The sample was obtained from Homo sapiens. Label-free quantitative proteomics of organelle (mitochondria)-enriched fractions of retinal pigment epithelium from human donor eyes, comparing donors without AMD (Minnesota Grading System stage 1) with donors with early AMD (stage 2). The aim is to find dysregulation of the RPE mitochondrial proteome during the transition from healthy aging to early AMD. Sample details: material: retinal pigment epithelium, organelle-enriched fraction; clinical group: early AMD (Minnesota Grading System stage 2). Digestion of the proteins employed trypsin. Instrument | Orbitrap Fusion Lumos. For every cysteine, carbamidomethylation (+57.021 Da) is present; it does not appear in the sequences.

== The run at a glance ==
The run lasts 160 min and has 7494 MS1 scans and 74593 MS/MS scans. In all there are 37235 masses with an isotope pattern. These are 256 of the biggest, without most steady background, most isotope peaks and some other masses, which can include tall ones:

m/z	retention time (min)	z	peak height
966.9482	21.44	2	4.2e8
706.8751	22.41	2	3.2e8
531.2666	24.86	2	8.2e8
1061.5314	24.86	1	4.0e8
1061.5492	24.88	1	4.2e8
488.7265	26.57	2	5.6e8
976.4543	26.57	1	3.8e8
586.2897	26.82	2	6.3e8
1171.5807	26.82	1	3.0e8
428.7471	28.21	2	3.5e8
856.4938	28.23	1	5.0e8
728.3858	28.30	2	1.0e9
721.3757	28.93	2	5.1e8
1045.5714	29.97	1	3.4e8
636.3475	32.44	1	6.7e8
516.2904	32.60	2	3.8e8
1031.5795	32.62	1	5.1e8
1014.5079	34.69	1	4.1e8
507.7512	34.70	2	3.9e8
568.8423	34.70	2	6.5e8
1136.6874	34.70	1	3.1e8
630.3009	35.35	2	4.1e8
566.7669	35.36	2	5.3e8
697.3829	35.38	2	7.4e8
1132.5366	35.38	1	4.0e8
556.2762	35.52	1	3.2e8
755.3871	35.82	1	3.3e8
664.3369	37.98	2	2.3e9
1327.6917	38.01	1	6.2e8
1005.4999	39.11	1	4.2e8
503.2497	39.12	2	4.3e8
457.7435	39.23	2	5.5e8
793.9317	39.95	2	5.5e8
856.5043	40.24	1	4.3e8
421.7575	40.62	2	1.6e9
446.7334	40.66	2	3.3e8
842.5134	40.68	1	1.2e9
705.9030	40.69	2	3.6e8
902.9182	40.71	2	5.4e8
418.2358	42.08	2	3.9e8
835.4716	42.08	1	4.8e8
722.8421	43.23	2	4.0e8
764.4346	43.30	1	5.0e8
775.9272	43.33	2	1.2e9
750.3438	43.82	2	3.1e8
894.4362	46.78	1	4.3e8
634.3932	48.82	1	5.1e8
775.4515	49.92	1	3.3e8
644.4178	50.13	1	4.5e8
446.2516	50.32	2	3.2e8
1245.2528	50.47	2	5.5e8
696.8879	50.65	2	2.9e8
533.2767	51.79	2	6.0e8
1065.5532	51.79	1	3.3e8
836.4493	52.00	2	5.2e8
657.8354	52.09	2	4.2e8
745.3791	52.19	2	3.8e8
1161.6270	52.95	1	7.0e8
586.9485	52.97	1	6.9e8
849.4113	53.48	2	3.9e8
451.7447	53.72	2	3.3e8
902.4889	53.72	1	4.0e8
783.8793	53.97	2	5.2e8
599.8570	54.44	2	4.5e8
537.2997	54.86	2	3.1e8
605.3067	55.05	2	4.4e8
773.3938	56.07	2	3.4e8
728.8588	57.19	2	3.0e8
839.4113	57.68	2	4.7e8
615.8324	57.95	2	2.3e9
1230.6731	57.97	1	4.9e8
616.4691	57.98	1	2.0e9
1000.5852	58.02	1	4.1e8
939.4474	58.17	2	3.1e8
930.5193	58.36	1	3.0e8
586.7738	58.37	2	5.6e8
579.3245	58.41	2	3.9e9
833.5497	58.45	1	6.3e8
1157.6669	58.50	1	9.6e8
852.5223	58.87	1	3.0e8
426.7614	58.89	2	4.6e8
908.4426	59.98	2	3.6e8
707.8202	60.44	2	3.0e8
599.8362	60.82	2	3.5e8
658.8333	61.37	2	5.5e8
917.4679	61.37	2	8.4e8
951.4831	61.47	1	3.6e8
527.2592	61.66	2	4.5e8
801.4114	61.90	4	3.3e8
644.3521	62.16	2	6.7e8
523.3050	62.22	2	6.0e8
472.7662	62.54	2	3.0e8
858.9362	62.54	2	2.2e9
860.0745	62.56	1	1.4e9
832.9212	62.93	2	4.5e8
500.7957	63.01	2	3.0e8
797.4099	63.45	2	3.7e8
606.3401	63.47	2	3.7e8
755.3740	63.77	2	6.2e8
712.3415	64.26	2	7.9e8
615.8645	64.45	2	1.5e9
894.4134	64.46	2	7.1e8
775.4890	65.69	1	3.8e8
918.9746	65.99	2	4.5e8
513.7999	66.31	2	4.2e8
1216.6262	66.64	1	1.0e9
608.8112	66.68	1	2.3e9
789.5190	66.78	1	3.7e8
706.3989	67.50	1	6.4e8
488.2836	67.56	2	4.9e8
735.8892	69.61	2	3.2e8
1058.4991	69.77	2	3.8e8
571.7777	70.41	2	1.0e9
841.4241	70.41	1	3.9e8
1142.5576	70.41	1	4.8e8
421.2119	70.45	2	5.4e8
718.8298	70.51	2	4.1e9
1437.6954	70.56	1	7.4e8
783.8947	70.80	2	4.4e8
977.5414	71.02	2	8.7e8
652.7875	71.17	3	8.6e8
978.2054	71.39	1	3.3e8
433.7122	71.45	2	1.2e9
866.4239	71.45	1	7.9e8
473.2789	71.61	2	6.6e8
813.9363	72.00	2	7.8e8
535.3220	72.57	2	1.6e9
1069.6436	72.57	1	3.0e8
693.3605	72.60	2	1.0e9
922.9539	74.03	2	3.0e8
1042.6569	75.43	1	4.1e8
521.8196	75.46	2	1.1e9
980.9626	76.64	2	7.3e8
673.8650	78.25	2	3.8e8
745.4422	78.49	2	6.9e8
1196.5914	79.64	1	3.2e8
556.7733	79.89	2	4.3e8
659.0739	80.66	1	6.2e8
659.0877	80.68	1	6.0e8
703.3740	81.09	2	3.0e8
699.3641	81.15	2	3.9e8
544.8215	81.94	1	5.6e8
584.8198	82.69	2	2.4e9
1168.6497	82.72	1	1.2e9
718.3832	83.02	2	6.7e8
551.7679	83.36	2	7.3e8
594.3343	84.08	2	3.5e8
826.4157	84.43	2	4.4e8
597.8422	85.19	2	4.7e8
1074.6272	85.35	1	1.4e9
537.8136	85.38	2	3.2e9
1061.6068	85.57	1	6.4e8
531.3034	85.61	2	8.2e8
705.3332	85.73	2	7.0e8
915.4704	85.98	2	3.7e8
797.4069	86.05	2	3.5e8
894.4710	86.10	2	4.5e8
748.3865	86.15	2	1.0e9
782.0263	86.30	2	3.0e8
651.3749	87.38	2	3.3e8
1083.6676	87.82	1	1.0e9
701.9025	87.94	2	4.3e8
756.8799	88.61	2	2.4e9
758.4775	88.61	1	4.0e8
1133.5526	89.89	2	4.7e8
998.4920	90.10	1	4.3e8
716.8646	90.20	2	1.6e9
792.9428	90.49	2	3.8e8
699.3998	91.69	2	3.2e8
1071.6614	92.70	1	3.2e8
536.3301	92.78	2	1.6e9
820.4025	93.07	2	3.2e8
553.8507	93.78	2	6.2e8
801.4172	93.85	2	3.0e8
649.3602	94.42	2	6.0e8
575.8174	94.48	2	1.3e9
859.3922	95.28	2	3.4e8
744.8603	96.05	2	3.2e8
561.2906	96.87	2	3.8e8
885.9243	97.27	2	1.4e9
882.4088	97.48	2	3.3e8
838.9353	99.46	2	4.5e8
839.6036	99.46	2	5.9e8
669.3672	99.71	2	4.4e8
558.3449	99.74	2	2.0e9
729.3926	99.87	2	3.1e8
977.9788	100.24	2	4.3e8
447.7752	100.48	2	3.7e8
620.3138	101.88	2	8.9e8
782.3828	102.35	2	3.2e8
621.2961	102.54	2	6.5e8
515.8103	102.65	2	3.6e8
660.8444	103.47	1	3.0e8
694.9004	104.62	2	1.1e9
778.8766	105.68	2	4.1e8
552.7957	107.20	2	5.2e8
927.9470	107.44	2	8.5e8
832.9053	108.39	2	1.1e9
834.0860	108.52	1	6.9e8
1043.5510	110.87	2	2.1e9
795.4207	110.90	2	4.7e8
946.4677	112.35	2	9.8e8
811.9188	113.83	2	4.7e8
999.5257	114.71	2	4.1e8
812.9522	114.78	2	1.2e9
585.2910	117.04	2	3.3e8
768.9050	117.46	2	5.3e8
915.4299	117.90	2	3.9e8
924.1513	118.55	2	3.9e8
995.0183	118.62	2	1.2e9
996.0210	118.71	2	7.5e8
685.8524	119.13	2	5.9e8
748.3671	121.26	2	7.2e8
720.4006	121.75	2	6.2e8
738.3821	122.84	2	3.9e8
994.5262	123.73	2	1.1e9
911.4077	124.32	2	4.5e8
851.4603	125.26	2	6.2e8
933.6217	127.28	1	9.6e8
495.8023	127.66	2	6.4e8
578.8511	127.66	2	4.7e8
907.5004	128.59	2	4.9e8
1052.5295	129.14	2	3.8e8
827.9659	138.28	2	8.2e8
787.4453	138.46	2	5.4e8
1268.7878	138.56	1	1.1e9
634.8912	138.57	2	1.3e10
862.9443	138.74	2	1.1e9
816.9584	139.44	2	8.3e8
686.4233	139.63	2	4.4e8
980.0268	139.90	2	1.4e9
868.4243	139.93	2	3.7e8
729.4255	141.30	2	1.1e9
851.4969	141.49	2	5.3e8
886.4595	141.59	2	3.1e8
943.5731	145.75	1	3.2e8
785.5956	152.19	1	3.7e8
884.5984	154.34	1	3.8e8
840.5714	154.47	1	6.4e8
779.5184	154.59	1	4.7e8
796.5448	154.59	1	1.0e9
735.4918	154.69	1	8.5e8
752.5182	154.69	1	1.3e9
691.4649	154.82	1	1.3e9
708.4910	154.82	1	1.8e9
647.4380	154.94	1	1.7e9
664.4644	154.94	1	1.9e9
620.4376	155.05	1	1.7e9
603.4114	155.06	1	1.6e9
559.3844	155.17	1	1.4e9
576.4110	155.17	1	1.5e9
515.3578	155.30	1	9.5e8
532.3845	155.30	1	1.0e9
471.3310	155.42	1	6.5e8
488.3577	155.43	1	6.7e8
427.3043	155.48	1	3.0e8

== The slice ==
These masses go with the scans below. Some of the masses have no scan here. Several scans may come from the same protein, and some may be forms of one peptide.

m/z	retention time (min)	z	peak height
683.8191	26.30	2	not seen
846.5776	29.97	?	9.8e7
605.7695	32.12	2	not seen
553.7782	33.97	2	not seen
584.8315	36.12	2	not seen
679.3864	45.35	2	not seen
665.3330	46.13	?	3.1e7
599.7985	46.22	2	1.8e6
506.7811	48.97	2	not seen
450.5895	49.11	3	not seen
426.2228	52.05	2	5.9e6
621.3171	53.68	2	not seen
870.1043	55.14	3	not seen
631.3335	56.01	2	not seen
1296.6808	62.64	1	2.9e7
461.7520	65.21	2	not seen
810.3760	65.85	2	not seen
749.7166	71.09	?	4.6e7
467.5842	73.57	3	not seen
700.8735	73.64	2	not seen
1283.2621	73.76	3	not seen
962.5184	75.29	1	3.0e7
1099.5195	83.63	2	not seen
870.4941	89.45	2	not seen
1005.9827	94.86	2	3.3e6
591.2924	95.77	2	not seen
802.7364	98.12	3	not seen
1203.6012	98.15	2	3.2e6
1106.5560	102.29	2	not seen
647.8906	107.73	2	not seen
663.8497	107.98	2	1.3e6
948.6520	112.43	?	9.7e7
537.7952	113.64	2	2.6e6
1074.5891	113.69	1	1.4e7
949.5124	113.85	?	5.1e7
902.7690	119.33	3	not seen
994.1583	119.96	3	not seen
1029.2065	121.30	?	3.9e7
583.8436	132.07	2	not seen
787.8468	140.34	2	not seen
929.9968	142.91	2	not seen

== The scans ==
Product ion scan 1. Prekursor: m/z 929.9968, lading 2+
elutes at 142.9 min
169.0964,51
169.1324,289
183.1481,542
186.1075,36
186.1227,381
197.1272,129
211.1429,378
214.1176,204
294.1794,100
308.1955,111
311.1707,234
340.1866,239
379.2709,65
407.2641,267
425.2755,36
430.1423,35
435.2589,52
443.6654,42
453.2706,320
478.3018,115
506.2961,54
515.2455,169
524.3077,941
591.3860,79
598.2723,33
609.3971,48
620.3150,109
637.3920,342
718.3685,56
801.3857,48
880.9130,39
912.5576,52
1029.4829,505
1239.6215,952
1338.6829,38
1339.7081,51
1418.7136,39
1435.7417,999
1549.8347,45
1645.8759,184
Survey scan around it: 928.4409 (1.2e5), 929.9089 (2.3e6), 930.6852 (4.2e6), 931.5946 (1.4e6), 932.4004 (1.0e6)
Putative IDs:
1. NVPIPVPLPMFSFTGSR (fairly high)
From: Methylmalonate-semialdehyde/malonate-semialdehyde dehydrogenase [acylating], mitochondrial (ALDH6A1, Q02252)
Labelled peaks: y7 = 801.3857; y9 = 1029.4829; y9 2+ = 515.2455; y11 = 1239.6215; y11 2+ = 620.3150; y12 = 1338.6829; y13 = 1435.7417; y13 2+ = 718.3685; y15 = 1645.8759; b2 = 214.1176; b3 = 311.1707; y13-NH3 = 1418.7136; a2 = 186.1227; internal VP-CO = 169.1324; internal PI-CO = 183.1481; internal VP = 197.1272; internal PI = 211.1429; internal PVP = 294.1794; internal PIP = 308.1955; internal VPIP = 407.2641

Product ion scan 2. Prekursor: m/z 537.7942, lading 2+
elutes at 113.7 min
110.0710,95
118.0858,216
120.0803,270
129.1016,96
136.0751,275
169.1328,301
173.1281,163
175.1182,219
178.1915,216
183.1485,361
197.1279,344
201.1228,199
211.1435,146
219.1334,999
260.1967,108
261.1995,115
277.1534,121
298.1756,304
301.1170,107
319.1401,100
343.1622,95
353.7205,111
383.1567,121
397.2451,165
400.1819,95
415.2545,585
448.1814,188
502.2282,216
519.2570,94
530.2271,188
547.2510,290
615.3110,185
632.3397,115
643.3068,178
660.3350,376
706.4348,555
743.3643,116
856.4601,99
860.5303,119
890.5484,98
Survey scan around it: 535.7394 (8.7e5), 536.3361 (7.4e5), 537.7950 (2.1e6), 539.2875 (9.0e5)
Putative IDs:
1. FGNEVIPVTV (high)
From: Acetyl-CoA acetyltransferase, mitochondrial (ACAT1, P24752)
Labelled peaks: y1 = 118.0858; y2 = 219.1334; y4 = 415.2545; b3 = 319.1401; b4 = 448.1814; b5 = 547.2510; b6 = 660.3350; b8 = 856.4601; y2-H2O = 201.1228; y4-H2O = 397.2451; b5-NH3 = 530.2271; b6-NH3 = 643.3068; a5 = 519.2570; a6 = 632.3397; internal PV-CO = 169.1328; internal IP-CO = 183.1485; internal PV = 197.1279; internal IP = 211.1435; internal PVT = 298.1756; internal NEV = 343.1622; internal GNEV = 400.1819; immonium F = 120.0803

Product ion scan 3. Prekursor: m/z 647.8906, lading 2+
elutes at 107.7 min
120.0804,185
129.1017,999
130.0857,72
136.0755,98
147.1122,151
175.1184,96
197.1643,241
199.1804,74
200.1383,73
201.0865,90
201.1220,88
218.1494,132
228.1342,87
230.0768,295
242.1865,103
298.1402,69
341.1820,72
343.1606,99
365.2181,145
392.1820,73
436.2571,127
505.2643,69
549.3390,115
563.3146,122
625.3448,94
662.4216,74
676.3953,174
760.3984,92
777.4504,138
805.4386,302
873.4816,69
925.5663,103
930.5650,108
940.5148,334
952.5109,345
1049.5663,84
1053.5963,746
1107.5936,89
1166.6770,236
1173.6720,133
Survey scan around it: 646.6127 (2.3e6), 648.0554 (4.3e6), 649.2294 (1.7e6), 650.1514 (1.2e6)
Putative IDs:
1. KILYDILAFAK (high)
From: DnaJ homolog subfamily C member 10 (DNAJC10, Q8IXB1)
Labelled peaks: y1 = 147.1122; y2 = 218.1494; y3 = 365.2181; y4 = 436.2571; y5 = 549.3390; y6 = 662.4216; y7 = 777.4504; y8 = 940.5148; y9 = 1053.5963; y10 = 1166.6770; b2 = 242.1865; b8 = 930.5650; y1-H2O = 129.1017; y1-NH3 = 130.0857; y2-H2O = 200.1383; y2-NH3 = 201.1220; internal LYD = 392.1820; internal ILYD = 505.2643; immonium F = 120.0804; immonium Y = 136.0755

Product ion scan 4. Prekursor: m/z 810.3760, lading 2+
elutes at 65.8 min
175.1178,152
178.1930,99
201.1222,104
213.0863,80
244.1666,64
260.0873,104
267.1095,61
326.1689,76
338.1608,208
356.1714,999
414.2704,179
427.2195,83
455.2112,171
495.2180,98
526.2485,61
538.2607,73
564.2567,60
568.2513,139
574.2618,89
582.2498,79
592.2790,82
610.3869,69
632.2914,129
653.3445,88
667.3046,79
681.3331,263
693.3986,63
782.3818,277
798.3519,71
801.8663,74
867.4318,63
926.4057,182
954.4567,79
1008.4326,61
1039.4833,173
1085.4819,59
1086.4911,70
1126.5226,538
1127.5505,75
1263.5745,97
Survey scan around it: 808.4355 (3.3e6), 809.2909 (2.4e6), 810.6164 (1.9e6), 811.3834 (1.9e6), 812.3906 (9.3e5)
Putative IDs: unassigned

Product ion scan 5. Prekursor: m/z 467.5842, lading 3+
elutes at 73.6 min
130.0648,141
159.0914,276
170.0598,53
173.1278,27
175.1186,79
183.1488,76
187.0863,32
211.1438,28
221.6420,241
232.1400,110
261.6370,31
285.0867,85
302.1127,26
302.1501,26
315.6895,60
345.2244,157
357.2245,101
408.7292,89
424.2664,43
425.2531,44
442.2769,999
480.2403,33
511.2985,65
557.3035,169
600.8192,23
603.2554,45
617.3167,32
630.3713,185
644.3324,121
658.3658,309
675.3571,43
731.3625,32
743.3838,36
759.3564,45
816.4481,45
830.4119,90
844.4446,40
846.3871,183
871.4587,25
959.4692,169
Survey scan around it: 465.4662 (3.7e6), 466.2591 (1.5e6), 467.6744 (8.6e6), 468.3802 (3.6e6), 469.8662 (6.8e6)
Putative IDs:
1. LSRPGFWDPIGR (high)
From: Acyl-CoA-binding domain-containing protein 5 (ACBD5, Q5T8D3)
Labelled peaks: y1 = 175.1186; y2 = 232.1400; y3 = 345.2244; y4 = 442.2769; y4 2+ = 221.6420; y5 = 557.3035; y6 = 743.3838; y10 2+ = 600.8192; y11 2+ = 644.3324; b3 = 357.2245; b5 = 511.2985; b6 = 658.3658; b7 = 844.4446; b8 = 959.4692; b8 2+ = 480.2403; y4-H2O = 424.2664; y4-NH3 = 425.2531; a2 = 173.1278; a6 = 630.3713; a7 = 816.4481; internal PI-CO = 183.1488; internal PI = 211.1438; internal WD = 302.1127; internal PGF = 302.1501; internal PGFWD = 603.2554; immonium W = 159.0914

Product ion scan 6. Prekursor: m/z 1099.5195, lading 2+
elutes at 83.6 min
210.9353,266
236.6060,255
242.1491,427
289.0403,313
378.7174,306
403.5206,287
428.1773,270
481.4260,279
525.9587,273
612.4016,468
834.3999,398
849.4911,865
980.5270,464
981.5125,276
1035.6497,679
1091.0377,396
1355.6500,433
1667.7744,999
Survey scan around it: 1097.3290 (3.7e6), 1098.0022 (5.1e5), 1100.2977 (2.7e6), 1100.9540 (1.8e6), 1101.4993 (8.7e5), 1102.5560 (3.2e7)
Putative IDs:
1. QLMASPSQDMEMPLINQHK (fairly high)
From: Tyrosine-protein kinase transmembrane receptor ROR2 (ROR2, Q01974)
Labelled peaks: y7 = 849.4911; y8 = 980.5270; y11 = 1355.6500; y14 = 1667.7744; y14 2+ = 834.3999; b2 = 242.1491; internal PSQD = 428.1773

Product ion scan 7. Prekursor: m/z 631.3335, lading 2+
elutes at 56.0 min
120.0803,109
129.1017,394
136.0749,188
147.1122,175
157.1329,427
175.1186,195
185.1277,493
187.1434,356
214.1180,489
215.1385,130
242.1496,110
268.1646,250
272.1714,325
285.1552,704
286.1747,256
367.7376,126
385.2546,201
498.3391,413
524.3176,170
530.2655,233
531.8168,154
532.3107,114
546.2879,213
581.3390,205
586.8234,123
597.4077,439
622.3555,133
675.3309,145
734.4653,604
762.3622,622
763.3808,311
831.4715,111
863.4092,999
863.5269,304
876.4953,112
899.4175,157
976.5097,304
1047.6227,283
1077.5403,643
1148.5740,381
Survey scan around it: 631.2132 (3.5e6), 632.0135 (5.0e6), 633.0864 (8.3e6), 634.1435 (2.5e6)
Putative IDs:
1. IATLTSEEREL (high)
From: Actin-associated protein FAM107A (FAM107A, O95990)
Labelled peaks: y4 = 546.2879; y5 = 675.3309; y6 = 762.3622; y7 = 863.4092; y9 = 1077.5403; y10 = 1148.5740; b2 = 185.1277; b3 = 286.1747; y9-H2O 2+ = 530.2655; b3-H2O = 268.1646; a2 = 157.1329; internal TL-CO = 187.1434; internal TL = 215.1385

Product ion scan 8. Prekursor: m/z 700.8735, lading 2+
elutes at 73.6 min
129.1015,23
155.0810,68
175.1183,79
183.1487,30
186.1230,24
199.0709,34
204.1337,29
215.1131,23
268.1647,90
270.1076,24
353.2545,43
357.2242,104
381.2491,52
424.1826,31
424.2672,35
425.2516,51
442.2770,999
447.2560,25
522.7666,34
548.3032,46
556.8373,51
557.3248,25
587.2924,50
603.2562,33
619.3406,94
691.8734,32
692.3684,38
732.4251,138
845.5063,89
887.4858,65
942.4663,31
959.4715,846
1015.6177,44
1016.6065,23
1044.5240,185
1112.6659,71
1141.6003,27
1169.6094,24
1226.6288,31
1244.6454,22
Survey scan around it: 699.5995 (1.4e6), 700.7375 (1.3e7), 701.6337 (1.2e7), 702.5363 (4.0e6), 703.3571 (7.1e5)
The same neutral mass as scan 5, in a different charge state and at about the same time. Recurring here: that scan's b3, b8, y1 and y4.
Putative IDs:
1. LSRPGFWDPIGR (fairly high)
From: Acyl-CoA-binding domain-containing protein 5 (ACBD5, Q5T8D3)
Labelled peaks: y1 = 175.1183; y4 = 442.2770; y9 = 1044.5240; y9 2+ = 522.7666; b3 = 357.2242; b8 = 959.4715; b10 = 1169.6094; b11 = 1226.6288; y2-NH3 = 215.1131; y4-H2O = 424.2672; y4-NH3 = 425.2516; parent-H2O 2+ = 691.8734; internal PG = 155.0810; internal PIG = 268.1647; internal PGFWD = 603.2562

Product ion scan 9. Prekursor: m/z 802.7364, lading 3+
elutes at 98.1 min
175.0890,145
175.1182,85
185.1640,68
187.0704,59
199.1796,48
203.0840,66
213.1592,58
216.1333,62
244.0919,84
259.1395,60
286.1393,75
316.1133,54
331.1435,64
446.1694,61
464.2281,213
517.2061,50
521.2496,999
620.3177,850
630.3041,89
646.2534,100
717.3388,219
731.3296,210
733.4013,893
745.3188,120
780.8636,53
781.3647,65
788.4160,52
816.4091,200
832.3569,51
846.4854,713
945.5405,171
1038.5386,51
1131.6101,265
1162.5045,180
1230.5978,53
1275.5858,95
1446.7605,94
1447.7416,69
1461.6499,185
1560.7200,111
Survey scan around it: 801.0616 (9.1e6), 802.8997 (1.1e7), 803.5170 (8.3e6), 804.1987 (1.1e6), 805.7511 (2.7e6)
Putative IDs:
1. AMQDAEVSKSDIGEVILVGGMTR (high)
From: Stress-70 protein, mitochondrial (HSPA9, P38646)
Labelled peaks: y1 = 175.1182; y4 = 464.2281; y5 = 521.2496; y6 = 620.3177; y7 = 733.4013; y8 = 846.4854; y11 = 1131.6101; y14 = 1446.7605; y20 2+ = 1038.5386; b2 = 203.0840; b3 = 331.1435; b4 = 446.1694; b5 = 517.2061; b6 = 646.2534; b7 = 745.3188; b8 = 832.3569; b11 = 1162.5045; b12 = 1275.5858; b14 = 1461.6499; b14 2+ = 731.3296; b15 = 1560.7200; b15 2+ = 780.8636; y2-NH3 = 259.1395; a2 = 175.0890; internal VI-CO = 185.1640; internal DA = 187.0704; internal VI = 213.1592; internal SK = 216.1333; internal QD = 244.0919; internal DIG = 286.1393; internal DAE = 316.1133; b15 2+ isotope = 781.3647

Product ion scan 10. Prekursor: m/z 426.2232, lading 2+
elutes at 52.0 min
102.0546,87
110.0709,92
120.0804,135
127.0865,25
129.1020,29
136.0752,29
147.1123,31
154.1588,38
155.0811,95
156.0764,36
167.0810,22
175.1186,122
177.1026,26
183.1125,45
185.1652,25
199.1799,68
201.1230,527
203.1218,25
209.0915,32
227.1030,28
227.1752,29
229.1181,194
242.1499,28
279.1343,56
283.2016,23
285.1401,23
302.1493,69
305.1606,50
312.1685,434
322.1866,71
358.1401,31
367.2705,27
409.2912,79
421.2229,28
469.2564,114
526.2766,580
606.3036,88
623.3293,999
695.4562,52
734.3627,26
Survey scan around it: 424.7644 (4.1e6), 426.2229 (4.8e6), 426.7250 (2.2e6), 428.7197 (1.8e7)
Putative IDs:
1. EVPFFGR (low)
2. EVPFGFR (very low)
The peaks leave doubt about the order of one residue pair.
From: Prokineticin-2 (PROK2, Q9HC23), if the peptide is right
Labelled peaks (first sequence): y1 = 175.1186; y4 = 526.2766; y5 = 623.3293; y5 2+ = 312.1685; b2 = 229.1181; y5-NH3 = 606.3036; a1 = 102.0546; a2 = 201.1230; immonium F = 120.0804

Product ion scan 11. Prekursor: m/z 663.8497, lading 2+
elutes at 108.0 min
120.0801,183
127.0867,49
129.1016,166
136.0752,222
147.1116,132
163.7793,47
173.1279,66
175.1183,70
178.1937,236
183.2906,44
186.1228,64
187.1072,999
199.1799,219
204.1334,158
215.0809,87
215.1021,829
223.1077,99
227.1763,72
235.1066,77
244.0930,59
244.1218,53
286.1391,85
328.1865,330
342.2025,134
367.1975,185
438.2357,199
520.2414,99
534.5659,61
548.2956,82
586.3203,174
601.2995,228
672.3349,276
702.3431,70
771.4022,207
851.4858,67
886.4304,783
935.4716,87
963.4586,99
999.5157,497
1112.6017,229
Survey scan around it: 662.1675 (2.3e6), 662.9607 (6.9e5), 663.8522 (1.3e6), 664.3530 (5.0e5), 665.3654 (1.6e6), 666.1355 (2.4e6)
Putative IDs:
1. DVLLDVAYAYGK (high)
From: FAST kinase domain-containing protein 4 (TBRG4, Q969Z0)
Labelled peaks: y1 = 147.1116; y2 = 204.1334; y3 = 367.1975; y4 = 438.2357; y5 = 601.2995; y6 = 672.3349; y7 = 771.4022; y8 = 886.4304; y9 = 999.5157; y10 = 1112.6017; b2 = 215.1021; b3 = 328.1865; y1-H2O = 129.1016; y2-H2O = 186.1228; y10-NH3 2+ = 548.2956; a2 = 187.1072; internal LL-CO = 199.1799; internal LL = 227.1763; internal AY = 235.1066; internal DVA = 286.1391; internal LLD = 342.2025; immonium Y = 136.0752

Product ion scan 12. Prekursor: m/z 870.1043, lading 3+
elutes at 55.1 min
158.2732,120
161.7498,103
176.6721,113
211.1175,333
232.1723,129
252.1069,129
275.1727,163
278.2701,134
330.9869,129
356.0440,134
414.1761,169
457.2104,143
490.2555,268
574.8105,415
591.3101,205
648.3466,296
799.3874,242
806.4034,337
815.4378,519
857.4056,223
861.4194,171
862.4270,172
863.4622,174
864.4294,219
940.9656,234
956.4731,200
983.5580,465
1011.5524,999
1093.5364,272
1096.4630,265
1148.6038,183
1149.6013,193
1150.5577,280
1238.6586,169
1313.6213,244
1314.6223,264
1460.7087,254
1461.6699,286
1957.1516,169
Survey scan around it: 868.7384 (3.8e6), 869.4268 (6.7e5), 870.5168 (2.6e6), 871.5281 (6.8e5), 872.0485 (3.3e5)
Putative IDs:
1. ARPEFTLPVHFYGHVEHTSQGAK (high)
From: Glycogen phosphorylase, muscle form (PYGM, P11217)
Labelled peaks: y3 = 275.1727; y5 = 490.2555; y6 = 591.3101; y8 = 857.4056; y9 = 956.4731; y10 = 1093.5364; y11 = 1150.5577; y12 = 1313.6213; y13 = 1460.7087; y14 2+ = 799.3874; b7 = 815.4378; b9 = 1011.5524; b10 = 1148.6038; b10 2+ = 574.8105; b11 2+ = 648.3466; b16 2+ = 940.9656; b2-NH3 = 211.1175; a9 = 983.5580; parent-NH3 3+ = 864.4294; b10 isotope = 1149.6013; y12 isotope = 1314.6223

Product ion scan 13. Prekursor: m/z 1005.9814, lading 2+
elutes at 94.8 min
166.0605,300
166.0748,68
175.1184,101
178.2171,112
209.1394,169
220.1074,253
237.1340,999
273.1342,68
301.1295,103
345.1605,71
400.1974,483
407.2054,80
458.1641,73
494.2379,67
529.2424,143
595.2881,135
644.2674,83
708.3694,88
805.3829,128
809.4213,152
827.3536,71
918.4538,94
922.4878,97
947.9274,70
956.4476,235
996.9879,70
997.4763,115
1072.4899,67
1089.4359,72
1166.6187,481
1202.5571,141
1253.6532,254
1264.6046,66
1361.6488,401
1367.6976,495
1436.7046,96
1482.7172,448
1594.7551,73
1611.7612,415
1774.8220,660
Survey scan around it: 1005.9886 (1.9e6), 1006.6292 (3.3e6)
Putative IDs: no peptide assigned

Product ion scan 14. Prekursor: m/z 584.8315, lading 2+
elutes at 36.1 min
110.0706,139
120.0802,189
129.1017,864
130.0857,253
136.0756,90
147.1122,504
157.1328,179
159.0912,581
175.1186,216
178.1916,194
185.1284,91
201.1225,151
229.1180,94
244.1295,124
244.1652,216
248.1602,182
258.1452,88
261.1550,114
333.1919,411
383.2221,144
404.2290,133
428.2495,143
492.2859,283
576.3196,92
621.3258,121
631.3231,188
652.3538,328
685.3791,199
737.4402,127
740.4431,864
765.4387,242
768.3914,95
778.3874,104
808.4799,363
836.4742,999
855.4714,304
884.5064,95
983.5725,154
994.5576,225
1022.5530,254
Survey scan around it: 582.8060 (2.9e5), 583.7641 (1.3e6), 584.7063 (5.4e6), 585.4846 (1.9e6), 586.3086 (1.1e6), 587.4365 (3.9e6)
Putative IDs:
1. RQPGAAALAWK (high)
From: Trimeric intracellular cation channel type B (TMEM38B, Q9NVV0)
Labelled peaks: y1 = 147.1122; y2 = 333.1919; y3 = 404.2290; y9 = 884.5064; b7 = 652.3538; b8 = 765.4387; b8 2+ = 383.2221; b9 = 836.4742; b10 = 1022.5530; y1-H2O = 129.1017; y1-NH3 = 130.0857; a8 = 737.4402; a9 = 808.4799; a10 = 994.5576; parent-NH3 2+ = 576.3196; immonium W = 159.0912

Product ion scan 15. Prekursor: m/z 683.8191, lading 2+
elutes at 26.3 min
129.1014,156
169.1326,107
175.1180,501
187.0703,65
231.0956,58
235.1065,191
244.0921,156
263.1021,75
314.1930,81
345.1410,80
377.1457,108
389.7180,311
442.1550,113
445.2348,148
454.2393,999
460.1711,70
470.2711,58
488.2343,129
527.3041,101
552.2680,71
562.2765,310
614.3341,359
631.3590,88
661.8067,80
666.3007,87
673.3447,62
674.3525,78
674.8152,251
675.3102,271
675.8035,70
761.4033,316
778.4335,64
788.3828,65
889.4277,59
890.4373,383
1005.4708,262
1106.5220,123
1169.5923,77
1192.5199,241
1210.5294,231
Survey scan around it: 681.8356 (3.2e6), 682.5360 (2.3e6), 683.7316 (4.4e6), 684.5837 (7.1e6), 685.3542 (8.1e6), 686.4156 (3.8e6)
Putative IDs:
1. GGETDEFSNVRR (high)
From: Acyl-CoA-binding domain-containing protein 5 (ACBD5, Q5T8D3)
Labelled peaks: y1 = 175.1180; y5 = 631.3590; y6 = 778.4335; y6 2+ = 389.7180; y7 2+ = 454.2393; y9 2+ = 562.2765; b3 = 244.0921; b4 = 345.1410; b5 = 460.1711; b11 = 1192.5199; y2-NH3 = 314.1930; y4-NH3 = 527.3041; y5-NH3 = 614.3341; y6-NH3 = 761.4033; y7-NH3 = 890.4373; y7-H2O 2+ = 445.2348; y8-NH3 = 1005.4708; y9-NH3 = 1106.5220; b5-H2O = 442.1550; parent-H2O 2+ = 674.8152; parent-NH3 2+ = 675.3102; internal GE = 187.0703; internal ET = 231.0956; internal FS = 235.1065

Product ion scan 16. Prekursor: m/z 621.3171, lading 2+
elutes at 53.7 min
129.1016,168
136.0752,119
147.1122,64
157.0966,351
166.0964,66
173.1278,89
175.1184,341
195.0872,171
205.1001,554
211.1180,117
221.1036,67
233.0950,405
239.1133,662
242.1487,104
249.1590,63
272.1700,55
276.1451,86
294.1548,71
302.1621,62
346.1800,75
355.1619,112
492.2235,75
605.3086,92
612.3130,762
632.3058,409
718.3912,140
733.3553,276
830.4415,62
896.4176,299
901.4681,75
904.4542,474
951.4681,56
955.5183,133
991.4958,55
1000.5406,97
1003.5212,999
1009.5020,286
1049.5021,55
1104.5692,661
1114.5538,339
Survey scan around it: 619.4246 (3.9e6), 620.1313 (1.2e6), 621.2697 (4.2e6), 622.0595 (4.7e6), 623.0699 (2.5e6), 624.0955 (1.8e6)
Putative IDs:
1. HTVGELLMADR (high)
From: Sodium-dependent multivitamin transporter (SLC5A6, Q9Y289)
Labelled peaks: y1 = 175.1184; y4 = 492.2235; y5 = 605.3086; y6 = 718.3912; y8 = 904.4542; y9 = 1003.5212; y10 = 1104.5692; b2 = 239.1133; y5-H2O 2+ = 294.1548; b2-H2O = 221.1036; b10-H2O = 1049.5021; a2 = 211.1180; parent-H2O 2+ = 612.3130; internal VG-CO = 129.1016; internal VG = 157.0966
Probable co-eluting peptide: TMLYTPQEMK, 2+, precursor 621.30. Ions: y1 = 147.1122; b2 = 233.0950; b3 = 346.1800; y5 = 632.3058; y6 = 733.3553; y7 = 896.4176; y8 = 1009.5020

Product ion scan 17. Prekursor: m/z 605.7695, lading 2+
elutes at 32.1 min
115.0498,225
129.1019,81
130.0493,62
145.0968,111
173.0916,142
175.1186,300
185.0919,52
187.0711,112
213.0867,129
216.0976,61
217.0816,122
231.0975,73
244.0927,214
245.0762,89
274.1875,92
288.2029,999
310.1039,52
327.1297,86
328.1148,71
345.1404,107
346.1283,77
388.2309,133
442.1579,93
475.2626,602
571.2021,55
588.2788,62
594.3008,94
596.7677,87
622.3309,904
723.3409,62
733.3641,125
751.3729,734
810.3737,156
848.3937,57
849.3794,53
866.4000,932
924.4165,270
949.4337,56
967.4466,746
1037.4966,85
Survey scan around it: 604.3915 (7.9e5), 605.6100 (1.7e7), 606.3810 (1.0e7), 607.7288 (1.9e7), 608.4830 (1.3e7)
Relative to scan 15, this peptide measures about 156.10 Da lighter. Recurring here: that scan's b3, b4 and y1. Shifted by that mass: scan 15's y5 to 475.2626 (y4 here), y6 to 622.3309 (y5 here).
Putative IDs:
1. GGETDEFSNVR (high)
From: Acyl-CoA-binding domain-containing protein 5 (ACBD5, Q5T8D3)
Labelled peaks: y1 = 175.1186; y2 = 274.1875; y3 = 388.2309; y4 = 475.2626; y5 = 622.3309; y6 = 751.3729; y7 = 866.4000; y8 = 967.4466; b2 = 115.0498; b3 = 244.0927; b4 = 345.1404; y6-H2O = 733.3641; y7-H2O = 848.3937; y7-NH3 = 849.3794; y8-H2O = 949.4337; b4-H2O = 327.1297; b5-H2O = 442.1579; b6-H2O = 571.2021; a3 = 216.0976; parent-H2O 2+ = 596.7677; internal GE = 187.0711; internal ET-H2O = 213.0867; internal TD = 217.0816; internal ET = 231.0975; internal DE = 245.0762

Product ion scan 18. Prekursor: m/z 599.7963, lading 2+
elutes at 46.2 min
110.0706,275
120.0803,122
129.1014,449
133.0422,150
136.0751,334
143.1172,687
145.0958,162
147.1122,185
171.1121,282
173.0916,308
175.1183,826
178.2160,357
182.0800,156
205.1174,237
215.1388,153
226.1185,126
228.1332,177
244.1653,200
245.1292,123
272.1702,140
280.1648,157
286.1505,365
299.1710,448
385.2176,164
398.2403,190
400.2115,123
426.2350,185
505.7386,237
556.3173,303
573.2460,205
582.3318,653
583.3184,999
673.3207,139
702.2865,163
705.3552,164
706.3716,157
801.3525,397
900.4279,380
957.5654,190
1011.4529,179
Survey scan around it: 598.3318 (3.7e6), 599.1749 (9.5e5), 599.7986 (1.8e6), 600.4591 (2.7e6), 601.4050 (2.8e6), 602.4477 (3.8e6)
Putative IDs:
1. GLQVVEHACSV (high)
From: Methylmalonate-semialdehyde/malonate-semialdehyde dehydrogenase [acylating], mitochondrial (ALDH6A1, Q02252)
Labelled peaks: y2 = 205.1174; y5 = 573.2460; y6 = 702.2865; y7 = 801.3525; y8 = 900.4279; b2 = 171.1121; b3 = 299.1710; b4 = 398.2403; y9-NH3 = 1011.4529; y9-H2O 2+ = 505.7386; a2 = 143.1172; immonium H = 110.0706; immonium C(cam) = 133.0422

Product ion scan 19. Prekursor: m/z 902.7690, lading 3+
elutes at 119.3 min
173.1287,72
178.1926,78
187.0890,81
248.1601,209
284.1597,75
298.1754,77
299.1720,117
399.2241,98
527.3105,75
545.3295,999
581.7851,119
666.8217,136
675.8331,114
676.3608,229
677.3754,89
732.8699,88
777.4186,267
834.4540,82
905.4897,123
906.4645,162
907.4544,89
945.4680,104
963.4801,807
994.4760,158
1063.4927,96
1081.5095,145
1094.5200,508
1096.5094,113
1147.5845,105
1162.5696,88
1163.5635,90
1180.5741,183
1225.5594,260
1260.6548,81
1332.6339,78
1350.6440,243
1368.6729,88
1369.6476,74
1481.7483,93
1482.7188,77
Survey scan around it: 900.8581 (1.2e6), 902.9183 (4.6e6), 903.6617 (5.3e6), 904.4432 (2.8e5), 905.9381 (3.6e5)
Putative IDs:
1. GLQVVEHACSVTSLMMGETMPSITK (high)
From: Methylmalonate-semialdehyde/malonate-semialdehyde dehydrogenase [acylating], mitochondrial (ALDH6A1, Q02252)
Labelled peaks: y2 = 248.1601; y5 = 545.3295; y6 = 676.3608; y7 = 777.4186; y8 = 906.4645; y9 = 963.4801; y10 = 1094.5200; y11 = 1225.5594; b3 = 299.1720; b8 = 834.4540; b9 = 994.4760; b10 = 1081.5095; b11 = 1180.5741; b13 = 1368.6729; b14 = 1481.7483; y9-H2O = 945.4680; y20-H2O 2+ = 1096.5094; b10-H2O = 1063.4927; b11-H2O = 1162.5696; b11-NH3 = 1163.5635; b11-H2O 2+ = 581.7851; b13-H2O = 1350.6440; b13-H2O 2+ = 675.8331; b14-NH3 2+ = 732.8699; internal PSI = 298.1754; internal PSIT = 399.2241

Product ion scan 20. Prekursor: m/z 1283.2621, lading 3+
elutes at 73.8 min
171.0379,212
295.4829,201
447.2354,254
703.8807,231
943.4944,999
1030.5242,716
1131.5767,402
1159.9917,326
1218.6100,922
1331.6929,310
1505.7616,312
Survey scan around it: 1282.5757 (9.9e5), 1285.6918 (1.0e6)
Putative IDs:
1. AWGNLSNYNSSAQTSGASNTTQTSSLSTSPVSNVSNAR selected as M+1 (low)
From: Tyrosine-protein kinase transmembrane receptor ROR2 (ROR2, Q01974), if the peptide is right
Labelled peaks: y4 = 447.2354; y9 = 943.4944; y10 = 1030.5242; y11 = 1131.5767; y12 = 1218.6100; y13 = 1331.6929; y15 = 1505.7616

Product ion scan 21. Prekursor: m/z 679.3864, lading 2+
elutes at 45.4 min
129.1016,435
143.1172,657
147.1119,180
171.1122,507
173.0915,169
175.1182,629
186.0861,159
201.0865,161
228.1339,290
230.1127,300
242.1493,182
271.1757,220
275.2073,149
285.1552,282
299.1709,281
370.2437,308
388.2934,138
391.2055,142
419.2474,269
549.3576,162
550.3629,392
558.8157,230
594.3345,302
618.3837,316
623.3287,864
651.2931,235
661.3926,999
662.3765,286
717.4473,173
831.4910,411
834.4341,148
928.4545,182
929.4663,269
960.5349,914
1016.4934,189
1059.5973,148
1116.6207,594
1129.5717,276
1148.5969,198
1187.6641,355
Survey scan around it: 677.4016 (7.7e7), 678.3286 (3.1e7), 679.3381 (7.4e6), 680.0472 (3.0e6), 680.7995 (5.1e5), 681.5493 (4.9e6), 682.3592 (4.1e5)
Putative IDs:
1. GLAGVENVTELKK (high)
From: Glycogen phosphorylase, muscle form (PYGM, P11217)
Labelled peaks: y1 = 147.1119; y2 = 275.2073; y3 = 388.2934; y5 = 618.3837; y6 = 717.4473; y7 = 831.4910; y8 = 960.5349; y9 = 1059.5973; y10 = 1116.6207; y10 2+ = 558.8157; y11 = 1187.6641; y11 2+ = 594.3345; b2 = 171.1122; b3 = 242.1493; b4 = 299.1709; y1-H2O = 129.1016; a2 = 143.1172; a4 = 271.1757; internal AGV = 228.1339

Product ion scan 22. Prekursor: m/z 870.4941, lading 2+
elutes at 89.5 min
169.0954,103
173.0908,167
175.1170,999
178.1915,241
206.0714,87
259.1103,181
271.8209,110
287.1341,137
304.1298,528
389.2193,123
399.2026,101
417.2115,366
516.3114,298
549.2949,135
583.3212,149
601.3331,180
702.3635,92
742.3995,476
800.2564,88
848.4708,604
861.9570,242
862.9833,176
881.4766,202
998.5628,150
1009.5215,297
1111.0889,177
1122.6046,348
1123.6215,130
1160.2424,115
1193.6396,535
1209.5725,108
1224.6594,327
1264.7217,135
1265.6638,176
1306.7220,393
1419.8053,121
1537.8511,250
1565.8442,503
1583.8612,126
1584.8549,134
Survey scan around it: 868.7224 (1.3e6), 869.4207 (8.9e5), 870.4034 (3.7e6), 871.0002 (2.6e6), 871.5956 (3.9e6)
Putative IDs:
1. TAMLLALQRPELVER (high)
From: sn-1-specific diacylglycerol lipase ABHD11 (ABHD11, Q8NFV4)
Labelled peaks: y1 = 175.1170; y4 = 516.3114; y6 = 742.3995; b2 = 173.0908; b3 = 304.1298; b4 = 417.2115; b6 = 601.3331; b9 = 998.5628; b11 = 1224.6594; b14 = 1565.8442; y2-NH3 = 287.1341; y7-NH3 = 881.4766; y8-NH3 = 1009.5215; y9-NH3 = 1122.6046; y10-NH3 = 1193.6396; y11-NH3 = 1306.7220; b4-H2O = 399.2026; b6-H2O = 583.3212; b13-NH3 = 1419.8053; a4 = 389.2193; a14 = 1537.8511; parent-NH3 2+ = 861.9570

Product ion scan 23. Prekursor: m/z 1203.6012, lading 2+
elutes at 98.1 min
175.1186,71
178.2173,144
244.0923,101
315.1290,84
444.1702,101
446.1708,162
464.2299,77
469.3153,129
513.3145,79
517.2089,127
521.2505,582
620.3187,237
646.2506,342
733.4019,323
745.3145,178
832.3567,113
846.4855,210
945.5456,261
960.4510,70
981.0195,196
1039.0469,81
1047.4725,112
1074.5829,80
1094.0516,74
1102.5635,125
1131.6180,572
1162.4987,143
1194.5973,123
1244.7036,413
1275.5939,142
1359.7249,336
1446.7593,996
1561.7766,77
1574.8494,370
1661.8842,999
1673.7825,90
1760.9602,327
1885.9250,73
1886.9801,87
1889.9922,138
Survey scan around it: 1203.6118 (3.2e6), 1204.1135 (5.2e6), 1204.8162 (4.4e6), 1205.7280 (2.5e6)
Same neutral mass as scan 9, at another charge and at about the same time. Recurring here: scan 9's y1, y4, y5, y6, y7, y8, y11 and y14.
Putative IDs:
1. AMQDAEVSKSDIGEVILVGGMTR (high)
From: Stress-70 protein, mitochondrial (HSPA9, P38646)
Labelled peaks: y1 = 175.1186; y4 = 464.2299; y5 = 521.2505; y6 = 620.3187; y7 = 733.4019; y8 = 846.4855; y9 = 945.5456; y10 = 1074.5829; y11 = 1131.6180; y12 = 1244.7036; y13 = 1359.7249; y14 = 1446.7593; y15 = 1574.8494; y16 = 1661.8842; y17 = 1760.9602; y18 = 1889.9922; y19 2+ = 981.0195; y21 2+ = 1102.5635; b4 = 446.1708; b5 = 517.2089; b6 = 646.2506; b7 = 745.3145; b8 = 832.3567; b9 = 960.4510; b10 = 1047.4725; b11 = 1162.4987; b12 = 1275.5939; b16 = 1673.7825; b18 = 1885.9250; y21-NH3 2+ = 1094.0516; parent-H2O 2+ = 1194.5973; internal QD = 244.0923; internal QDA = 315.1290; internal QDAE = 444.1702

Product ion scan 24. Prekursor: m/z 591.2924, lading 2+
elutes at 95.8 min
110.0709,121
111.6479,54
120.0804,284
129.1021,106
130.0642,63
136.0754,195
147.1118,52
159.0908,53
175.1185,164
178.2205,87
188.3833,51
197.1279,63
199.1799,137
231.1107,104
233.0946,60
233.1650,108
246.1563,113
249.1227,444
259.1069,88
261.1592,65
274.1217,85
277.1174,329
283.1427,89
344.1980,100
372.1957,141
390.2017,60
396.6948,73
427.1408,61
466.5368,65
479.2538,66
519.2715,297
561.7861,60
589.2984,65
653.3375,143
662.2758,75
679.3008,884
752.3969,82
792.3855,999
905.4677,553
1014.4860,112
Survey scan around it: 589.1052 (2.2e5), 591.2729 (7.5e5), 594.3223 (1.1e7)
Putative IDs:
1. EFILCCLAR (high)
From: Nuclear receptor-binding protein 2 (NRBP2, Q9NSY0)
Labelled peaks: y1 = 175.1185; y2 = 246.1563; y4 = 519.2715; y5 = 679.3008; y6 = 792.3855; y6 2+ = 396.6948; y7 = 905.4677; b2 = 277.1174; b3 = 390.2017; y5-NH3 = 662.2758; b2-H2O = 259.1069; b3-H2O = 372.1957; a2 = 249.1227; internal FI-CO = 233.1650; internal FI = 261.1592; internal LC = 274.1217; immonium F = 120.0804

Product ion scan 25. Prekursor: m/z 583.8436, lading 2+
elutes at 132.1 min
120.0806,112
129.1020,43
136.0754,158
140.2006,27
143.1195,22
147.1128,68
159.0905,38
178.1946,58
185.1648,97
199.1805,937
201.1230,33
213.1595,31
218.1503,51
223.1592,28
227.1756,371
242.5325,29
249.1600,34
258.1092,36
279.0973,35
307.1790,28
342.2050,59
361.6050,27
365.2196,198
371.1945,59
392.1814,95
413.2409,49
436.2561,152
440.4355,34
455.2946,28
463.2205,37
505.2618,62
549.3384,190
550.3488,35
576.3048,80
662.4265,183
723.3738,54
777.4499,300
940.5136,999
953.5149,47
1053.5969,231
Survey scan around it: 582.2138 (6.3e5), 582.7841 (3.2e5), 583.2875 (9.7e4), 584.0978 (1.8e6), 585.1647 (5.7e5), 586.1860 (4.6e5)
Relative to scan 3, the neutral mass is about 128.09 Da lighter. The peaks in common include scan 3's y2, y3, y4, y5, y6, y7, y8 and y9.
Putative IDs:
1. ILYDILAFAK (high)
From: DnaJ homolog subfamily C member 10 (DNAJC10, Q8IXB1)
Labelled peaks: y1 = 147.1128; y2 = 218.1503; y3 = 365.2196; y4 = 436.2561; y5 = 549.3384; y6 = 662.4265; y7 = 777.4499; y8 = 940.5136; y9 = 1053.5969; b2 = 227.1756; b4 = 505.2618; y1-H2O = 129.1020; y2-NH3 = 201.1230; a2 = 199.1805; internal YD = 279.0973; internal DIL = 342.2050; internal LYD = 392.1814; internal DILA = 413.2409; immonium F = 120.0806; immonium Y = 136.0754

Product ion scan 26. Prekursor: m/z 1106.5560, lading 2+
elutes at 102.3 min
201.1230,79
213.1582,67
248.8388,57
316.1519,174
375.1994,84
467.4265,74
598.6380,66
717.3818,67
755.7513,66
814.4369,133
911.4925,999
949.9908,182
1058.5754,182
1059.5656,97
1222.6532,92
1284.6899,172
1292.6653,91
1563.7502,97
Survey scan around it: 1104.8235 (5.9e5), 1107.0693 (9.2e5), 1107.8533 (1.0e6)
Putative IDs:
1. SLDITTSTTAYFPPGATLNNK (fairly high)
From: DnaJ homolog subfamily C member 10 (DNAJC10, Q8IXB1)
Labelled peaks: y3 = 375.1994; y7 = 717.3818; y8 = 814.4369; y9 = 911.4925; y10 = 1058.5754; y12 = 1292.6653; b2 = 201.1230; b3 = 316.1519; y15-H2O = 1563.7502

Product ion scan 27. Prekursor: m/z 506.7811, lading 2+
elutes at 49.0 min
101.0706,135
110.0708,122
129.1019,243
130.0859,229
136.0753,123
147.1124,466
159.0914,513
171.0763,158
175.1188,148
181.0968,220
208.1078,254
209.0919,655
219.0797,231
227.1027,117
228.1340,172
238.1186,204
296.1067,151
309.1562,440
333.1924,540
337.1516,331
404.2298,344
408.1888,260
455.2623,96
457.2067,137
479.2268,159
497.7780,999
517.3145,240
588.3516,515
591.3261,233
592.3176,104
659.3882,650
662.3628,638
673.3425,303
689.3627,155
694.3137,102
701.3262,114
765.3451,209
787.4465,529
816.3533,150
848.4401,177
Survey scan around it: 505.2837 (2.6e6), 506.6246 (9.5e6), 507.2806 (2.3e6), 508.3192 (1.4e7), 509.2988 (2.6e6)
Compared with scan 14, this peptide measures about 156.10 Da lighter. The peaks in common include scan 14's y1, y2 and y3.
Putative IDs:
1. QPGAAALAWK (high)
From: Trimeric intracellular cation channel type B (TMEM38B, Q9NVV0)
Labelled peaks: y1 = 147.1124; y2 = 333.1924; y3 = 404.2298; y4 = 517.3145; y5 = 588.3516; y6 = 659.3882; y8 = 787.4465; y1-H2O = 129.1019; y1-NH3 = 130.0859; b2-H2O = 208.1078; b2-NH3 = 209.0919; b4-NH3 = 337.1516; b5-NH3 = 408.1888; b6-NH3 = 479.2268; b7-H2O = 591.3261; b8-H2O = 662.3628; b9-H2O = 848.4401; a1 = 101.0706; parent-H2O 2+ = 497.7780; immonium W = 159.0914

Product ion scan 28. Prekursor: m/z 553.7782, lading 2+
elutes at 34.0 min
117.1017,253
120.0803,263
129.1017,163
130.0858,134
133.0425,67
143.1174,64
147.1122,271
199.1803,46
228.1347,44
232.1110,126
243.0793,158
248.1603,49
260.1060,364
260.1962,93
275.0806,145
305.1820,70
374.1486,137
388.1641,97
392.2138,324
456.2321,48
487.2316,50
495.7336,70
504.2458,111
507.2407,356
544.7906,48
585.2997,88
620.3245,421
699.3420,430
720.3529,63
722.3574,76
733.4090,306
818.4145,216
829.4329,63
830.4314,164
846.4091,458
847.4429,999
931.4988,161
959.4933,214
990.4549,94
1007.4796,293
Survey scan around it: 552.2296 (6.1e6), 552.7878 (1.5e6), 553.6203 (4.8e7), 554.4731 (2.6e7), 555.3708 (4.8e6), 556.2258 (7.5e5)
Putative IDs:
1. VCNLIDSGTK (high)
From: Methylmalonate-semialdehyde/malonate-semialdehyde dehydrogenase [acylating], mitochondrial (ALDH6A1, Q02252)
Labelled peaks: y1 = 147.1122; y2 = 248.1603; y3 = 305.1820; y4 = 392.2138; y5 = 507.2407; y6 = 620.3245; y7 = 733.4090; y9 = 1007.4796; y9 2+ = 504.2458; b2 = 260.1060; b3 = 374.1486; b4 = 487.2316; y1-H2O = 129.1017; y1-NH3 = 130.0858; y8-H2O = 829.4329; y8-NH3 = 830.4314; y9-NH3 = 990.4549; y9-NH3 2+ = 495.7336; a2 = 232.1110; internal NL = 228.1347; internal CN = 275.0806; internal CNL = 388.1641; immonium C(cam) = 133.0425
Probable co-eluting peptide: ARVEENFLK, 2+, precursor 553.30. Ions: y2 = 260.1962; b5 = 585.2997; b6 = 699.3420; b7 = 846.4091; b8 = 959.4933

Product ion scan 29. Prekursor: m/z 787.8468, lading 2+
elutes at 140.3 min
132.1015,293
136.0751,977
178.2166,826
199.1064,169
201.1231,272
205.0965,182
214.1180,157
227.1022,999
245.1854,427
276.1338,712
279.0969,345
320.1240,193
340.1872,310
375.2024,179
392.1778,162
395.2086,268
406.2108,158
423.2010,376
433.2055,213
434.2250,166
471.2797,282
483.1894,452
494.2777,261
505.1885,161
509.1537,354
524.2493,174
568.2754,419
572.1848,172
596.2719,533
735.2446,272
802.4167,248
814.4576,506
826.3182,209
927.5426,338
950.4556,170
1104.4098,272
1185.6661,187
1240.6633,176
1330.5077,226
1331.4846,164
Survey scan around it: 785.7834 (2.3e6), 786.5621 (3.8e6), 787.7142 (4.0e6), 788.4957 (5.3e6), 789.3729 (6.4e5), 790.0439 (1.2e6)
Putative IDs:
1. YDFGIYDDDPEII (high)
From: DnaJ homolog subfamily C member 10 (DNAJC10, Q8IXB1)
Labelled peaks: y1 = 132.1015; y2 = 245.1854; y4 = 471.2797; b2 = 279.0969; b4 = 483.1894; b5 = 596.2719; b9 = 1104.4098; b11 = 1330.5077; a5 = 568.2754; internal DFG = 320.1240; internal PEI = 340.1872; internal IYD = 392.1778; internal DFGI = 433.2055; internal YDDD = 509.1537; immonium Y = 136.0751

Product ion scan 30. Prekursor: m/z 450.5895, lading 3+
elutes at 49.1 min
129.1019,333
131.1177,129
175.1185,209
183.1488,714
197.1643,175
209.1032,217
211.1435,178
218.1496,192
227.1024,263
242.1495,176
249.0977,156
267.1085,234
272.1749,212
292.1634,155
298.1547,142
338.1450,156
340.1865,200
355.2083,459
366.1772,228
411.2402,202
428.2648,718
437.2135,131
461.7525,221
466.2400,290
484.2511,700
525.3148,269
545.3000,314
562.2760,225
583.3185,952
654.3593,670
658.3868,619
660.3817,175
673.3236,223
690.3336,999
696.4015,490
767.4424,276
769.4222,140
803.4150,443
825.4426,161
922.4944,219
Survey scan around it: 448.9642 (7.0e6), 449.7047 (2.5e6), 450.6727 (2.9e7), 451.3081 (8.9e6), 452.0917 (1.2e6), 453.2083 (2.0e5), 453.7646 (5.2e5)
Putative IDs:
1. KWLPELVEHAK (high)
From: Methylmalonate-semialdehyde/malonate-semialdehyde dehydrogenase [acylating], mitochondrial (ALDH6A1, Q02252)
Labelled peaks: y2 = 218.1496; y3 = 355.2083; y4 = 484.2511; y5 = 583.3185; y5 2+ = 292.1634; y6 = 696.4015; y7 = 825.4426; y8 = 922.4944; y8 2+ = 461.7525; b3 = 428.2648; b4 = 525.3148; b5 = 654.3593; b6 = 767.4424; y1-H2O = 129.1019; y4-H2O = 466.2400; b2-NH3 = 298.1547; b3-NH3 = 411.2402; internal LP-CO = 183.1488; internal HA = 209.1032; internal LP = 211.1435; internal PE = 227.1024; internal EH-H2O = 249.0977; internal EH = 267.1085; internal EHA = 338.1450; internal LPE = 340.1865; internal VEH = 366.1772; internal VEHA = 437.2135

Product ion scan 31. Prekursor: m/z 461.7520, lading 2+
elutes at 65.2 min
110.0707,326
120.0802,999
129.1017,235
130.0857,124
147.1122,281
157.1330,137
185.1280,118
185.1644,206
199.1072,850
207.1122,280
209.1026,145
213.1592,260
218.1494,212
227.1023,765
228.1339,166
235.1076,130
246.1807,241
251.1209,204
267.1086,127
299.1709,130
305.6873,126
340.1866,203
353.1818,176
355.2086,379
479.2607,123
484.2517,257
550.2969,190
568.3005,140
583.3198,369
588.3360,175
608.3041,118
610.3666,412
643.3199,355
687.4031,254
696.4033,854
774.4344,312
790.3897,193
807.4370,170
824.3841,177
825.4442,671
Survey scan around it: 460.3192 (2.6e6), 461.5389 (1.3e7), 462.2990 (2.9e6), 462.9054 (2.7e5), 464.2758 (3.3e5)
Relative to scan 30, this peptide measures about 427.26 Da lighter. Recurring here: that scan's y2, y3, y4, y5, y6 and y7. Shifted by that mass: that scan's b5 to 227.1023 (b2 here), b6 to 340.1866 (b3 here).
Putative IDs:
1. PELVEHAK (high)
From: Methylmalonate-semialdehyde/malonate-semialdehyde dehydrogenase [acylating], mitochondrial (ALDH6A1, Q02252)
Labelled peaks: y1 = 147.1122; y2 = 218.1494; y3 = 355.2086; y4 = 484.2517; y5 = 583.3198; y6 = 696.4033; y7 = 825.4442; b2 = 227.1023; b3 = 340.1866; b5 = 568.3005; b6 2+ = 353.1818; y1-H2O = 129.1017; y1-NH3 = 130.0857; y7-H2O = 807.4370; a2 = 199.1072; internal LV-CO = 185.1644; internal HA = 209.1026; internal LV = 213.1592; internal EH = 267.1086; internal LVEH = 479.2607; immonium H = 110.0707

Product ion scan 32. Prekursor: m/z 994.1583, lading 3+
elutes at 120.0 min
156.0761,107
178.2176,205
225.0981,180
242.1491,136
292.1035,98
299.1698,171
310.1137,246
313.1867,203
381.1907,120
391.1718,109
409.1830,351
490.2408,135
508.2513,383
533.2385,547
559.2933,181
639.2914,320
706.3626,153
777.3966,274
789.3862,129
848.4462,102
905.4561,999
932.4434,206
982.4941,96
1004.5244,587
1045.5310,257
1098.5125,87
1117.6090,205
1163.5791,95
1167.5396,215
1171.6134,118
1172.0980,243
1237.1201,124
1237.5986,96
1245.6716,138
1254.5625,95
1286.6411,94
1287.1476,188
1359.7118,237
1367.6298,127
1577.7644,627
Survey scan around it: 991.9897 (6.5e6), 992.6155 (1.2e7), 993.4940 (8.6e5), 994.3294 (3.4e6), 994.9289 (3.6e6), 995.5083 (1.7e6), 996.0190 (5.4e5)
Putative IDs:
1. N[+0.9840]HGVVMPDANKENTLNQLVGAAFGAAGQR (fairly high)
From: Methylmalonate-semialdehyde/malonate-semialdehyde dehydrogenase [acylating], mitochondrial (ALDH6A1, Q02252)
Labelled peaks: y6 = 559.2933; y7 = 706.3626; y8 = 777.3966; y9 = 848.4462; y10 = 905.4561; y11 = 1004.5244; y12 = 1117.6090; y13 = 1245.6716; y14 = 1359.7118; y24 2+ = 1237.1201; y25 2+ = 1286.6411; b3 = 310.1137; b4 = 409.1830; b5 = 508.2513; b6 = 639.2914; b17 2+ = 932.4434; b3-H2O = 292.1035; b4-H2O = 391.1718; b5-H2O = 490.2408; a2 = 225.0981; a4 = 381.1907; internal QL = 242.1491; internal VGAA = 299.1698; y25 2+ isotope = 1287.1476

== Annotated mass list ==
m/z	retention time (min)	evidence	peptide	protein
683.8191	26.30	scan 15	GGETDEFSNVRR	ACBD5
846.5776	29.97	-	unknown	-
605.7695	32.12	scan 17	GGETDEFSNVR	ACBD5
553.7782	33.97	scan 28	VCNLIDSGTK	ALDH6A1
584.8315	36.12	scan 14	RQPGAAALAWK	TMEM38B
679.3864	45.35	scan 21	GLAGVENVTELKK	PYGM
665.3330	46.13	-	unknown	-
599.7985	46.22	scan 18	GLQVVEHACSV	ALDH6A1
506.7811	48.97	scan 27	QPGAAALAWK	TMEM38B
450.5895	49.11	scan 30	KWLPELVEHAK	ALDH6A1
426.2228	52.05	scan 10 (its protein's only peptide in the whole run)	EVPFFGR (uncertain)	PROK2, if the peptide is right (rests on one peptide)
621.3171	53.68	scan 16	HTVGELLMADR	SLC5A6
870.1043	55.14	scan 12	ARPEFTLPVHFYGHVEHTSQGAK	PYGM
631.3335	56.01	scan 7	IATLTSEEREL	FAM107A
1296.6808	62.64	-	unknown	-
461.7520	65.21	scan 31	PELVEHAK	ALDH6A1
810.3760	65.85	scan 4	unknown	-
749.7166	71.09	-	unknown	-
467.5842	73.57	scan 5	LSRPGFWDPIGR	ACBD5
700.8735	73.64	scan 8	LSRPGFWDPIGR	ACBD5
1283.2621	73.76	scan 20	AWGNLSNYNSSAQTSGASNTTQTSSLSTSPVSNVSNAR selected as M+1 (uncertain)	ROR2, if the peptide is right
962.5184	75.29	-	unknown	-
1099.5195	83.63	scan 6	QLMASPSQDMEMPLINQHK	ROR2
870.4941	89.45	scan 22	TAMLLALQRPELVER	ABHD11
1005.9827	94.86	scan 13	unknown	-
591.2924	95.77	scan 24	EFILCCLAR	NRBP2
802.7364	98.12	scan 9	AMQDAEVSKSDIGEVILVGGMTR	HSPA9
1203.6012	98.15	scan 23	AMQDAEVSKSDIGEVILVGGMTR	HSPA9
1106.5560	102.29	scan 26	SLDITTSTTAYFPPGATLNNK	DNAJC10
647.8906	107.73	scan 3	KILYDILAFAK	DNAJC10
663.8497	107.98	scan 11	DVLLDVAYAYGK	TBRG4
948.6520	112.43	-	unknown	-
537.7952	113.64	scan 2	FGNEVIPVTV	ACAT1
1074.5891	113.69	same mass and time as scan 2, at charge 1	FGNEVIPVTV	ACAT1
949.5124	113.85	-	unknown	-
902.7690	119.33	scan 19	GLQVVEHACSVTSLMMGETMPSITK	ALDH6A1
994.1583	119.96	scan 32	N[+0.9840]HGVVMPDANKENTLNQLVGAAFGAAGQR	ALDH6A1
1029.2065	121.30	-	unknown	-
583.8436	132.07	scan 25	ILYDILAFAK	DNAJC10
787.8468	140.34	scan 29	YDFGIYDDDPEII	DNAJC10
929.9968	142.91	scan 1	NVPIPVPLPMFSFTGSR	ALDH6A1

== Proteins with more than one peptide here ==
- Scans 1, 18, 19, 28, 30, 31 and 32: 7 peptides of Methylmalonate-semialdehyde/malonate-semialdehyde dehydrogenase [acylating], mitochondrial (ALDH6A1, Q02252). These scans cover residues 141-165, 288-316, 331-341, 367-376 and 472-488 of its 535 residues.
- Scans 3, 25, 26 and 29: 4 peptides of DnaJ homolog subfamily C member 10 (DNAJC10, Q8IXB1). These scans cover residues 120-132, 303-323 and 438-448 of its 793 residues.
- Scans 5, 8, 15 and 17: 3 peptides of Acyl-CoA-binding domain-containing protein 5 (ACBD5, Q5T8D3). These scans cover residues 85-96 and 397-408 of its 534 residues.
- Scans 12 and 21: 2 peptides of Glycogen phosphorylase, muscle form (PYGM, P11217). These scans cover residues 18-30 and 193-215 of its 842 residues.
- Scans 14 and 27: 2 peptides of Trimeric intracellular cation channel type B (TMEM38B, Q9NVV0). These scans cover residues 35-45 of its 291 residues.